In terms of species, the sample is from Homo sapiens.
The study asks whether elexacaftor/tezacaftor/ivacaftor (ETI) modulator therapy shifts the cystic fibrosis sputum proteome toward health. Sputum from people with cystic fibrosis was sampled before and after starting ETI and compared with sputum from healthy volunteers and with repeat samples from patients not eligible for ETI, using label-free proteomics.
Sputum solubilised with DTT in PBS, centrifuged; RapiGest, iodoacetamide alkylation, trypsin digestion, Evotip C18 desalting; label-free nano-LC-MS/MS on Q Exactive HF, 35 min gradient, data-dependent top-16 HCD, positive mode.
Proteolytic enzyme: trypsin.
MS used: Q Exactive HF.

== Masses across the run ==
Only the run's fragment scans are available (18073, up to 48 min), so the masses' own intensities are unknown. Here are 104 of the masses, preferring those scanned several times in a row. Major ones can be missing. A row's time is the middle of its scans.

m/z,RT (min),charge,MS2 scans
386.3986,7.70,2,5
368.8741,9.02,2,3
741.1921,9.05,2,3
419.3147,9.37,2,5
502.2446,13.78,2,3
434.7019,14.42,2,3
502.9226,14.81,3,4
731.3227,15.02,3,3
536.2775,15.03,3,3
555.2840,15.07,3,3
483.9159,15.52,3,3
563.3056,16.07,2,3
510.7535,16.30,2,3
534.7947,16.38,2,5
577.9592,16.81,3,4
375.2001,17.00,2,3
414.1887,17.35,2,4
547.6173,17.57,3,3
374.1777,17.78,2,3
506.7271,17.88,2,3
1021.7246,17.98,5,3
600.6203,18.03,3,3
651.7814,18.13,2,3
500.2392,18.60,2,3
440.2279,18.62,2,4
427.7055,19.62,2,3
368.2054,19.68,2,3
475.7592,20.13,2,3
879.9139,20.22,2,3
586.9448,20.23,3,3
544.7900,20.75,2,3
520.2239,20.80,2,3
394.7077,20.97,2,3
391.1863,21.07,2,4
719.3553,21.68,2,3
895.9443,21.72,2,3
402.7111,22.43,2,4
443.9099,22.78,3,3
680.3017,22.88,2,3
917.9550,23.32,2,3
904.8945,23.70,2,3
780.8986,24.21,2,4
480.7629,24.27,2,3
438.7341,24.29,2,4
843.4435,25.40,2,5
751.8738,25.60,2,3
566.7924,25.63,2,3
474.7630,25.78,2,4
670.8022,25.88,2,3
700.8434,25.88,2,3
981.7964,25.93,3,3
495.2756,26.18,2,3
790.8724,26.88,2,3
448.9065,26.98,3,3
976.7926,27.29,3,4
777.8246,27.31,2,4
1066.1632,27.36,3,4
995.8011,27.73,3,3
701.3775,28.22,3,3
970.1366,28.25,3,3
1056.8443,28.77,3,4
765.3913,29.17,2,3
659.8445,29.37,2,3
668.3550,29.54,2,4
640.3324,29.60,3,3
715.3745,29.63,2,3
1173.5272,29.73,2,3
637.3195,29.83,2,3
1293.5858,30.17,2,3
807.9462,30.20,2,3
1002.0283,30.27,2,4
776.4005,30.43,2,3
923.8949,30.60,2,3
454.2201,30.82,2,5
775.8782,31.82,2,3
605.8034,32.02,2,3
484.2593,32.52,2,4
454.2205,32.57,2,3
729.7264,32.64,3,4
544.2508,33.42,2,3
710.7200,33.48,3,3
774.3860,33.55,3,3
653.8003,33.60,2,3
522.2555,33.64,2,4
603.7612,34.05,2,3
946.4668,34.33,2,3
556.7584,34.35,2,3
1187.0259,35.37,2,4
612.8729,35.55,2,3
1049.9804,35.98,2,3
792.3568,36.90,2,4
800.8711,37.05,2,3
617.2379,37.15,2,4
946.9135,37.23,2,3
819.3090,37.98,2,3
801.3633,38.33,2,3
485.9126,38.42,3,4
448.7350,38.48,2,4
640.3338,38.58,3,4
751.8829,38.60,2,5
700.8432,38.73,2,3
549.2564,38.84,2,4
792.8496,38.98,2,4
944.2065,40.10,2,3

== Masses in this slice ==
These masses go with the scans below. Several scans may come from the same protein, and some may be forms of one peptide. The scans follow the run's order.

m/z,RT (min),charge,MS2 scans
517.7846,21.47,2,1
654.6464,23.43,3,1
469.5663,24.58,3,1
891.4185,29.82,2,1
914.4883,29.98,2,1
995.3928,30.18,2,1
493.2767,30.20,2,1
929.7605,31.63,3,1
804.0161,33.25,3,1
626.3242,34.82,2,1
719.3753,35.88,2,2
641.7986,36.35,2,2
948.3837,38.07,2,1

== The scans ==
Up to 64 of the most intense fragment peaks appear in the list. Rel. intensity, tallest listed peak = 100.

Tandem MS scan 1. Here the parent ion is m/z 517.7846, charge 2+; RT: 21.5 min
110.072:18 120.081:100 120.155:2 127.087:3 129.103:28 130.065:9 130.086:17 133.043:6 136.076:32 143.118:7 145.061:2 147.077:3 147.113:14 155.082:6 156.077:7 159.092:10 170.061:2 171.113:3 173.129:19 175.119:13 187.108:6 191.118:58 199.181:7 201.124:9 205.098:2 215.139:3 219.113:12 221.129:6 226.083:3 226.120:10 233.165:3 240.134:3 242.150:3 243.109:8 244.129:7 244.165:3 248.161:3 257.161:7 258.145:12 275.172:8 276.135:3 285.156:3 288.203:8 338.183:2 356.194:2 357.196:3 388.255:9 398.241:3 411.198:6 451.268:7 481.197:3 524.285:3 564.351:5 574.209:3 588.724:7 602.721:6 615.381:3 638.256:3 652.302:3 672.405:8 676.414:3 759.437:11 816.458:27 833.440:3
Fragment matches:
* 147.113 = y1 +K
* 275.172 = y2 +Q
* 388.255 = y3 +L
* 615.381 = y6 +GGL
* 672.405 = y7 +G
* 759.437 = y8 +S
* 816.458 = y9 +G
* 219.113 = b2 +AF
* 276.135 = b3 +G
* 129.103 = y1-H2O
* 130.086 = y1-NH3
* 257.161 = y2-H2O
* 258.145 = y2-NH3
* 191.118 = a2
* 143.118 = internal-GL-CO
* 145.061 = internal-GS
* 171.113 = internal-GL
* 205.098 = internal-FG
* 242.150 = internal-LQ
* 285.156 = internal-GGGL
* 120.081 = imm. F
Match: AFGSGGGLLQK 0.99

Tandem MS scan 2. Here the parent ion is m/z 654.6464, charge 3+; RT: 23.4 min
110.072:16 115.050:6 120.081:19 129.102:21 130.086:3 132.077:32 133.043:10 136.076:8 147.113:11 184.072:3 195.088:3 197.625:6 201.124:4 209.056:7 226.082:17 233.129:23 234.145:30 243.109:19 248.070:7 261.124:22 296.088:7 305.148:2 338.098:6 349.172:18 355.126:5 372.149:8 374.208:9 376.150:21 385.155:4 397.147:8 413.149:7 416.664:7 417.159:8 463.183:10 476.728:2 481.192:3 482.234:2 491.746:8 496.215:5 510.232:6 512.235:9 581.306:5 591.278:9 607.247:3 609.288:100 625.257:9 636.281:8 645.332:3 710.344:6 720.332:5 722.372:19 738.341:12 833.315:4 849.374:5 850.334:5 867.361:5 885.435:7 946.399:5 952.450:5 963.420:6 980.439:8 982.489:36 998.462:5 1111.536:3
Fragment matches:
* 147.113 = y1 +K
* 234.145 = y2 +S
* 349.172 = y3 +D
* 512.235 = y4 +Y
* 609.288 = y5 +P
* 305.148 = y5^2
* 722.372 = y6 +L
* 885.435 = y7 +Y
* 982.489 = y8 +P
* 491.746 = y8^2
* 645.332 = y11^2 +HGL
* 243.109 = b2 +NQ
* 372.149 = b3 +E
* 867.361 = b8
* 980.439 = b9 +L
* 129.102 = y1-H2O
* 130.086 = y1-NH3
* 591.278 = y5-H2O
* 226.082 = b2-NH3
* 355.126 = b3-NH3
* 850.334 = b8-NH3
* 963.420 = b9-NH3
* 952.450 = a9
* 195.088 = internal-HG
* 233.129 = internal-PY-CO
* 261.124 = internal-PY
* 374.208 = internal-LPY
* 376.150 = internal-PYD
* 397.147 = internal-SDHG
* 463.183 = internal-PYDS
* 110.072 = imm. H
* 136.076 = imm. Y
Match: NQEVSDHGLPYLPYDSK 0.99

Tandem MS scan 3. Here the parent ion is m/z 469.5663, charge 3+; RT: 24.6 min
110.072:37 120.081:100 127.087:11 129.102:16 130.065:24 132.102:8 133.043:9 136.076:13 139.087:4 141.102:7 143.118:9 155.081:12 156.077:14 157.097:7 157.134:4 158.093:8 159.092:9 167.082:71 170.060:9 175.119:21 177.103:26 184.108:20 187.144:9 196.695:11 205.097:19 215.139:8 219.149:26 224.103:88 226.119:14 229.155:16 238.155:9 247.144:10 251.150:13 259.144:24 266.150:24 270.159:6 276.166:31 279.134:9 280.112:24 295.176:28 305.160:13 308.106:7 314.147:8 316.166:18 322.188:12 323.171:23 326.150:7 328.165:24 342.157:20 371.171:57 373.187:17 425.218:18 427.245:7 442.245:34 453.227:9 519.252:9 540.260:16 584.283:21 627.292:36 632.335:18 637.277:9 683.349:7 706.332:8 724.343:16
Fragment matches:
* 175.119 = y1 +R
* 322.188 = y2 +F
* 453.227 = y3 +M
* 540.260 = y4 +S
* 627.292 = y5 +S
* 314.147 = y5^2
* 724.343 = y6 +P
* 205.097 = b2 +FG
* 342.157 = b3 +H
* 584.283 = b5 +LE
* 683.349 = b6 +V
* 158.093 = y1-NH3
* 305.160 = y2-NH3
* 706.332 = y6-H2O
* 425.218 = b8-H2O^2
* 177.103 = a2
* 110.072 = imm. H
* 120.081 = imm. F
Match: FGHLEVPSSMFR 0.99

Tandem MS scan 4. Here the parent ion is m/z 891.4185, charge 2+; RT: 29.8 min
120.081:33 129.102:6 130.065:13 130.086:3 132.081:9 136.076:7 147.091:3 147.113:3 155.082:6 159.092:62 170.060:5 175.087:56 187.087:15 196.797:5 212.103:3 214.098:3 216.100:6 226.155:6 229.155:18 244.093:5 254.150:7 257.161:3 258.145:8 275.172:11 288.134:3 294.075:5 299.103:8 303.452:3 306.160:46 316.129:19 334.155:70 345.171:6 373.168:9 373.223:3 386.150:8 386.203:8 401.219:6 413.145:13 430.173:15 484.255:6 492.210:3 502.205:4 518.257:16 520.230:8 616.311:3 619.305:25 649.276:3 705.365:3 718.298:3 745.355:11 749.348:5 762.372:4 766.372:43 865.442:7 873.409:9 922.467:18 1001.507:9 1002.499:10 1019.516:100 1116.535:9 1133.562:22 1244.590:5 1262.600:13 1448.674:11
Fragment matches:
* 147.113 = y1 +K
* 275.172 = y2 +Q
* 518.257 = y4 +NE
* 619.305 = y5 +T
* 766.372 = y6 +F
* 865.442 = y7 +V
* 922.467 = y8 +G
* 1019.516 = y9 +P
* 1133.562 = y10 +N
* 1262.600 = y11 +E
* 1448.674 = y12 +W
* 334.155 = b2 +FW
* 520.230 = b3 +W
* 649.276 = b4 +E
* 129.102 = y1-H2O
* 130.086 = y1-NH3
* 257.161 = y2-H2O
* 258.145 = y2-NH3
* 386.203 = y3-H2O
* 749.348 = y6-NH3
* 1001.507 = y9-H2O
* 1116.535 = y10-NH3
* 1244.590 = y11-H2O
* 306.160 = a2
* 155.082 = internal-PG
* 212.103 = internal-NP
* 244.093 = internal-EN
* 254.150 = internal-PGV
* 288.134 = internal-WE-CO
* 316.129 = internal-WE
* 345.171 = internal-WW-CO
* 373.168 = internal-WW
* 401.219 = internal-PGVF
* 430.173 = internal-WEN
* 492.210 = internal-FTNE
* 502.205 = internal-WWE
* 616.311 = internal-PGVFTN
* 120.081 = imm. F
* 159.092 = imm. W
Match: FWWENPGVFTNEQK 0.99

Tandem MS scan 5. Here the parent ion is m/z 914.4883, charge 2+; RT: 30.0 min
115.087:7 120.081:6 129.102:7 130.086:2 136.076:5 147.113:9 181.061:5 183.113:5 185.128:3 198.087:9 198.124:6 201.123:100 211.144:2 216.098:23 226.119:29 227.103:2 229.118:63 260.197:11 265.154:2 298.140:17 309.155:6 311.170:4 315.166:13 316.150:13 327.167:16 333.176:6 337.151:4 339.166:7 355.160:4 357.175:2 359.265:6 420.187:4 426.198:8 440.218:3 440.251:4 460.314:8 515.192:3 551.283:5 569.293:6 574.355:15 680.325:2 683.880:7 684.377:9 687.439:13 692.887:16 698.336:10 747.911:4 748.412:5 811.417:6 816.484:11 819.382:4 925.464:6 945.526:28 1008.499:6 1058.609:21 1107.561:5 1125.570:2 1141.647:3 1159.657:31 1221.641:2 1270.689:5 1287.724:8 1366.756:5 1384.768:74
Fragment matches:
* 147.113 = y1 +K
* 260.197 = y2 +L
* 359.265 = y3 +V
* 460.314 = y4 +T
* 574.355 = y5 +N
* 687.439 = y6 +L
* 816.484 = y7 +E
* 945.526 = y8 +E
* 1058.609 = y9 +L
* 1159.657 = y10 +T
* 1287.724 = y11 +Q
* 1384.768 = y12 +P
* 692.887 = y12^2
* 229.118 = b2 +DL
* 316.150 = b3 +S
* 129.102 = y1-H2O
* 130.086 = y1-NH3
* 1141.647 = y10-H2O
* 1270.689 = y11-NH3
* 1366.756 = y12-H2O
* 683.880 = y12-H2O^2
* 684.377 = y12-NH3^2
* 747.911 = y13-H2O^2
* 298.140 = b3-H2O
* 426.198 = b4-H2O
* 201.123 = a2
* 198.087 = internal-SQ-H2O
* 198.124 = internal-QP-CO
* 216.098 = internal-SQ
* 226.119 = internal-QP
* 309.155 = internal-PQT-H2O
* 315.166 = internal-NTV
* 327.167 = internal-PQT
* 339.166 = internal-ELN-H2O
* 357.175 = internal-ELN
* 440.251 = internal-PQTL
* 569.293 = internal-PQTLE
* 698.336 = internal-PQTLEE
* 748.412 = y13-H2O^2 M+1
Match: DLSQPQTLEELNTVLK 0.99

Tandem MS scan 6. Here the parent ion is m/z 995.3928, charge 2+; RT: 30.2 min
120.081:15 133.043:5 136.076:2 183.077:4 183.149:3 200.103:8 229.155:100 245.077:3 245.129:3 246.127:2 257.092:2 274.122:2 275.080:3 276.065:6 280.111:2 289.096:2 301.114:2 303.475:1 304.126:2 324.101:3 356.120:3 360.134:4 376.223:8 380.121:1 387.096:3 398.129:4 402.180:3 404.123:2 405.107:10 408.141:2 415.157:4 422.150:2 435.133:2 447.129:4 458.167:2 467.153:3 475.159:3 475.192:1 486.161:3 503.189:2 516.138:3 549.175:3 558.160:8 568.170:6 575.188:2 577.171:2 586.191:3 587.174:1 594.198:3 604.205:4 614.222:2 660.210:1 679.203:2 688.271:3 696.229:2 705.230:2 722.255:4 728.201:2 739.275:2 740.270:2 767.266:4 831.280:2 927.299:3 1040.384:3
Fragment matches:
* 229.155 = y2 +PI
* 376.223 = y3 +F
* 200.103 = b2 +AQ
* 360.134 = b3 +C(+57.02)
* 475.159 = b4 +D
* 604.205 = b5 +E
* 767.266 = b6 +Y
* 927.299 = b7 +C(+57.02)
* 1040.384 = b8 +I
* 183.077 = b2-NH3
* 586.191 = b5-H2O
* 587.174 = b5-NH3
* 739.275 = a6
* 245.077 = internal-DE
* 245.129 = internal-FP
* 246.127 = internal-C(+57.02)I-CO
* 274.122 = internal-C(+57.02)I
* 275.080 = internal-NC(+57.02)
* 276.065 = internal-C(+57.02)D
* 289.096 = internal-QC(+57.02)
* 301.114 = internal-QGD
* 324.101 = internal-YC(+57.02)
* 387.096 = internal-C(+57.02)DE-H2O
* 402.180 = internal-C(+57.02)IQ
* 404.123 = internal-QC(+57.02)D
* 405.107 = internal-C(+57.02)DE
* 408.141 = internal-DEY
* 415.157 = internal-QGDN
* 422.150 = internal-NC(+57.02)F
* 447.129 = internal-GDNC(+57.02)
* 568.170 = internal-C(+57.02)DEY
* 120.081 = imm. F
* 133.043 = imm. C(cam)
* 136.076 = imm. Y
Match: AQC(+57.02)DEYC(+57.02)IQGDNC(+57.02)FPI 0.99

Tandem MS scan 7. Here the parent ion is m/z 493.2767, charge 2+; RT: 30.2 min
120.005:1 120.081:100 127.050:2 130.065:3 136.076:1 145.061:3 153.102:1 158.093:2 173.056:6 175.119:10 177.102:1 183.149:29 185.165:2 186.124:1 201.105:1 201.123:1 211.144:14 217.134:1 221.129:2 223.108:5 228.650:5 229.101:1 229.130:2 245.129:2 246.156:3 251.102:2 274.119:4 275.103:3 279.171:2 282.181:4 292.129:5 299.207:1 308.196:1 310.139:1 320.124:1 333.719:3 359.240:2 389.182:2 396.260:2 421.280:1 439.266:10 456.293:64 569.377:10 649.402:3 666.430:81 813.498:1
Fragment matches:
* 175.119 = y1 +R
* 246.156 = y2 +A
* 359.240 = y3 +L
* 456.293 = y4 +P
* 228.650 = y4^2
* 569.377 = y5 +L
* 666.430 = y6 +P
* 333.719 = y6^2
* 813.498 = y7 +F
* 173.056 = b2 +N(+0.98)G
* 320.124 = b3 +F
* 158.093 = y1-NH3
* 229.130 = y2-NH3
* 439.266 = y4-NH3
* 649.402 = y6-NH3
* 145.061 = a2
* 292.129 = a3
* 183.149 = internal-PL-CO
* 211.144 = internal-PL
* 217.134 = internal-FP-CO
* 245.129 = internal-FP
* 282.181 = internal-PLA
* 308.196 = internal-PLP
* 421.280 = internal-PLPL
* 120.081 = imm. F
Match: N(+0.98)GFPLPLAR 0.98

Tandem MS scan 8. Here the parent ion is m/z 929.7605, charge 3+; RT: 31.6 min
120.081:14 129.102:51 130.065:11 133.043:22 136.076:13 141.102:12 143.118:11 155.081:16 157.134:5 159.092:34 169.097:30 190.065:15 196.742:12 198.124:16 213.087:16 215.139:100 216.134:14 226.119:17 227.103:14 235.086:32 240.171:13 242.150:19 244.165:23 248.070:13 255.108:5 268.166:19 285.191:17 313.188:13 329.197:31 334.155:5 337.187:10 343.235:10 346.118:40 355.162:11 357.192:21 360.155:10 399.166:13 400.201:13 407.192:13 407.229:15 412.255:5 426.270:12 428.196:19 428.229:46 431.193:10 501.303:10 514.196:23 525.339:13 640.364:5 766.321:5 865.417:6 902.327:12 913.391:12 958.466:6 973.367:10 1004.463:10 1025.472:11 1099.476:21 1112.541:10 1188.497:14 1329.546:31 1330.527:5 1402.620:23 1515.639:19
Fragment matches:
* 215.139 = y2 +PV
* 343.235 = y3 +K
* 501.303 = y5 +AS
* 1004.463 = y9
* 1402.620 = y12 +PDW
* 242.150 = b3 +ALG
* 313.188 = b4 +A
* 426.270 = b5 +L
* 525.339 = b6 +V
* 640.364 = b7 +D
* 958.466 = b10 +SC(+57.02)A
* 1112.541 = b12 +PG
* 412.255 = y4-H2O
* 157.134 = a2
* 285.191 = a4
* 226.119 = internal-APG
* 268.166 = internal-PGL
* 399.166 = internal-PDW
* 428.196 = internal-PGLC(+57.02)
* 514.196 = internal-PDWD
* 133.043 = imm. C(cam)
* 159.092 = imm. W
Match: ALGALVDSC(+57.02)APGLC(+57.02)PDWDSWDASKPV 0.90

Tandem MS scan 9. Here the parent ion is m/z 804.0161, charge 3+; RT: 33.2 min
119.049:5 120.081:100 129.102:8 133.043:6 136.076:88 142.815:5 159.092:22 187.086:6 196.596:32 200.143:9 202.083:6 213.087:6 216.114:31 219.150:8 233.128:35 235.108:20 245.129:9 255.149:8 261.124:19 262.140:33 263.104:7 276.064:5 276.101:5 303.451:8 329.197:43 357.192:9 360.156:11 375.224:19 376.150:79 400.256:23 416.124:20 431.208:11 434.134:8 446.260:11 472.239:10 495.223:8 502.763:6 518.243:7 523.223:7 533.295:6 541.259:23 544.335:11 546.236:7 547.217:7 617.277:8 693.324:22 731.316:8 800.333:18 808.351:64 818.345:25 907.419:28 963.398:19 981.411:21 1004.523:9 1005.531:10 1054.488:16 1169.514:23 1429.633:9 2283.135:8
Fragment matches:
* 262.140 = y2 +DK
* 375.224 = y3 +I
* 446.260 = y4 +A
* 533.295 = y5 +S
* 693.324 = y6 +C(+57.02)
* 808.351 = y7 +D
* 907.419 = y8 +V
* 1054.488 = y9 +F
* 1169.514 = y10 +D
* 1429.633 = y12 +PY
* 213.087 = b2 +DP
* 360.156 = b3 +F
* 546.236 = b4 +W
* 617.277 = b5 +A
* 731.316 = b6 +N
* 818.345 = b7 +S
* 981.411 = b8 +Y
* 129.102 = y1-H2O
* 800.333 = b7-H2O
* 963.398 = b8-H2O
* 518.243 = a4
* 202.083 = internal-NS
* 233.128 = internal-YP-CO
* 235.108 = internal-DF-CO
* 245.129 = internal-PF
* 261.124 = internal-YP
* 263.104 = internal-DF
* 276.064 = internal-DC(+57.02)
* 376.150 = internal-PYD
* 431.208 = internal-PFW
* 434.134 = internal-DC(+57.02)SA
* 523.223 = internal-PYDF
* 120.081 = imm. F
* 133.043 = imm. C(cam)
* 136.076 = imm. Y
* 159.092 = imm. W
Match: DPFWANSYPYDFVDC(+57.02)SAIDK 0.99

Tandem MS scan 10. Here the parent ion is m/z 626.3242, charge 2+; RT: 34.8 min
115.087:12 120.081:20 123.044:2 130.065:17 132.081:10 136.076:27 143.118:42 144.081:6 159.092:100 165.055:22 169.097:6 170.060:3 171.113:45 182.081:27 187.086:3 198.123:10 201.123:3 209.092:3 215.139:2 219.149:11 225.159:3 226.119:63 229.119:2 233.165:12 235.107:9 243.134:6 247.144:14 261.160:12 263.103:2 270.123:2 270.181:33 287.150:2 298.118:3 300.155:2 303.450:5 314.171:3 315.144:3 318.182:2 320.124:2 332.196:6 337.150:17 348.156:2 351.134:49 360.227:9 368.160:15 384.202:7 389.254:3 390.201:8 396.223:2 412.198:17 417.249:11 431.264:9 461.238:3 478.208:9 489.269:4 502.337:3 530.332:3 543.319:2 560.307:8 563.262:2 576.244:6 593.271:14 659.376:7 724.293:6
Fragment matches:
* 182.081 = y1 +Y
* 368.160 = y2 +W
* 593.271 = y4 +PQ
* 171.113 = b2 +AV
* 270.181 = b3 +V
* 417.249 = b4 +F
* 530.332 = b5 +L
* 659.376 = b6 +E
* 478.208 = y3-H2O
* 576.244 = y4-NH3
* 143.118 = a2
* 389.254 = a4
* 502.337 = a5
* 198.123 = internal-PQ-CO
* 215.139 = internal-LE-CO
* 219.149 = internal-VF-CO
* 226.119 = internal-PQ
* 233.165 = internal-FL-CO
* 243.134 = internal-LE
* 247.144 = internal-VF
* 261.160 = internal-FL
* 287.150 = internal-QW-CO
* 315.144 = internal-QW
* 360.227 = internal-VFL
* 390.201 = internal-FLE
* 412.198 = internal-PQW
* 489.269 = internal-VFLE
* 120.081 = imm. F
* 136.076 = imm. Y
* 159.092 = imm. W
Match: AVVFLEPQWY 0.99

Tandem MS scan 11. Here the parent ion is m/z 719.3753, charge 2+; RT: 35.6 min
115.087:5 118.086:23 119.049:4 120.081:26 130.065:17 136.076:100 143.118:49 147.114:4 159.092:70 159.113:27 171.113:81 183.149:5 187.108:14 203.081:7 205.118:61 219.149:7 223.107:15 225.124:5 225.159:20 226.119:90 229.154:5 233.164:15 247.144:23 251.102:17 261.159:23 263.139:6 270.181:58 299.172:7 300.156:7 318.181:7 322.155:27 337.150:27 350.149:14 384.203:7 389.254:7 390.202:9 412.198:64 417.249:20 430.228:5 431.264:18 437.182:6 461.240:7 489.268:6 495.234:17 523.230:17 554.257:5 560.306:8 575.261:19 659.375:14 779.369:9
Compared with scan 10, the neutral mass is about 186.10 Da heavier. Recurring here: that scan's b2, b3, b4 and b6. Moved by the same mass: that scan's y2 to 554.257 (y4 here), y4 to 779.369 (y6 here).
Fragment matches:
* 118.086 = y1 +V
* 205.118 = y2 +S
* 554.257 = y4 +WY
* 779.369 = y6 +PQ
* 171.113 = b2 +AV
* 270.181 = b3 +V
* 417.249 = b4 +F
* 659.375 = b6 +LE
* 187.108 = y2-H2O
* 143.118 = a2
* 389.254 = a4
* 219.149 = internal-VF-CO
* 223.107 = internal-YS-CO
* 226.119 = internal-PQ
* 233.164 = internal-FL-CO
* 247.144 = internal-VF
* 251.102 = internal-YS
* 261.159 = internal-FL
* 322.155 = internal-WY-CO
* 350.149 = internal-WY
* 390.202 = internal-FLE
* 412.198 = internal-PQW
* 437.182 = internal-WYS
* 489.268 = internal-VFLE
* 575.261 = internal-PQWY
* 120.081 = imm. F
* 136.076 = imm. Y
* 159.092 = imm. W
Match: AVVFLEPQWYSV 0.99

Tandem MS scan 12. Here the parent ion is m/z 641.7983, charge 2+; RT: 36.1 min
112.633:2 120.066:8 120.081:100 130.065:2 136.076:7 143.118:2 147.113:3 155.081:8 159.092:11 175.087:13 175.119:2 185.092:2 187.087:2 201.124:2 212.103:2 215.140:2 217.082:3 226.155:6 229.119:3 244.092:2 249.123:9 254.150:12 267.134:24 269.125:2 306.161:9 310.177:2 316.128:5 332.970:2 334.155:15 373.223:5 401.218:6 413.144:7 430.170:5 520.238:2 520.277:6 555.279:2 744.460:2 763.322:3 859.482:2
Against scan 4, this peptide measures about 499.24 Da lighter. The peaks in common include scan 4's b2 and b3. Moved by the same mass: that scan's y5 to 120.066 (y1 here), y6 to 267.134 (y2 here), y9 to 520.277 (y5 here).
Fragment matches:
* 120.066 = y1 +T
* 267.134 = y2 +F
* 520.277 = y5 +PGV
* 334.155 = b2 +FW
* 520.238 = b3 +W
* 763.322 = b5 +EN
* 249.123 = y2-H2O
* 306.161 = a2
* 155.081 = internal-PG
* 212.103 = internal-NP
* 244.092 = internal-EN
* 254.150 = internal-PGV
* 269.125 = internal-NPG
* 316.128 = internal-WE
* 401.218 = internal-PGVF
* 430.170 = internal-WEN
* 120.081 = imm. F
* 159.092 = imm. W
Match: FWWENPGVFT 0.99

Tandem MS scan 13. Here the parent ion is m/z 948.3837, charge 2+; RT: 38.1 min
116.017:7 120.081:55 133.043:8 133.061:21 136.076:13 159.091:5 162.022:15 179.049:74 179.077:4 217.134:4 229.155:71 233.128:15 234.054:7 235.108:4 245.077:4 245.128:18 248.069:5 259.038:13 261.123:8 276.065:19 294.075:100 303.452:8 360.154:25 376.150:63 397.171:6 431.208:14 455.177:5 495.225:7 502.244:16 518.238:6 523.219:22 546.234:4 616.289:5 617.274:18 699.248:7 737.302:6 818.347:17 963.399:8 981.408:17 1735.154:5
Relative to scan 9, the neutral mass is about 514.27 Da lighter. Shared peaks include scan 9's b3, b4, b5, b7 and b8. Shifted by that mass: that scan's y6 to 179.049 (y1 here), y7 to 294.075 (y2 here).
Fragment matches:
* 179.049 = y1 +C(+57.02)
* 294.075 = y2 +D
* 360.154 = b3 +DPF
* 546.234 = b4 +W
* 617.274 = b5 +A
* 818.347 = b7 +NS
* 981.408 = b8 +Y
* 276.065 = y2-H2O
* 963.399 = b8-H2O
* 518.238 = a4
* 217.134 = internal-PF-CO
* 233.128 = internal-YP-CO
* 245.128 = internal-PF
* 261.123 = internal-YP
* 376.150 = internal-PYD
* 431.208 = internal-PFW
* 502.244 = internal-PFWA
* 523.219 = internal-PYDF
* 616.289 = internal-PFWAN
* 120.081 = imm. F
* 133.043 = imm. C(cam)
* 136.076 = imm. Y
* 159.091 = imm. W
Match: DPFWANSYPYDFVDC(+57.02) 0.99

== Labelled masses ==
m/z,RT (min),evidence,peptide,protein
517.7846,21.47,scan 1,AFGSGGGLLQK,NAMPT
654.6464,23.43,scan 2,NQEVSDHGLPYLPYDSK,LPO
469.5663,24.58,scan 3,FGHLEVPSSMFR,LPO
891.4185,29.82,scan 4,FWWENPGVFTNEQK,LPO
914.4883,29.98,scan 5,DLSQPQTLEELNTVLK,LPO
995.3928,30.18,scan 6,AQC(+57.02)DEYC(+57.02)IQGDNC(+57.02)FPI,LPO
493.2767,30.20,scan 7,N(+0.98)GFPLPLAR,LPO
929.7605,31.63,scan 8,ALGALVDSC(+57.02)APGLC(+57.02)PDWDSWDASKPV,FLNA
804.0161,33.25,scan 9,DPFWANSYPYDFVDC(+57.02)SAIDK,LPO
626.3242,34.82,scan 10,AVVFLEPQWY,FCGR3B (or a close relative)
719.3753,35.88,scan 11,AVVFLEPQWYSV,FCGR3B
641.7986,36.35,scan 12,FWWENPGVFT,LPO
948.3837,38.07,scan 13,DPFWANSYPYDFVDC(+57.02),LPO

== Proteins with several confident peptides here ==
- Scans 2, 3, 4, 5, 6, 7, 9, 12 and 13: 9 peptides of Lactoperoxidase (LPO, P22079). These scans cover residues 185-193, 244-259, 333-349, 466-477, 574-589, 645-658 and 682-701 of its 712 residues.
- Scans 10 and 11: 2 peptides of Low affinity immunoglobulin gamma Fc region receptor III-B (FCGR3B, O75015). These scans cover residues 26-37 of its 233 residues. 1 of the peptides could also come from a close relative.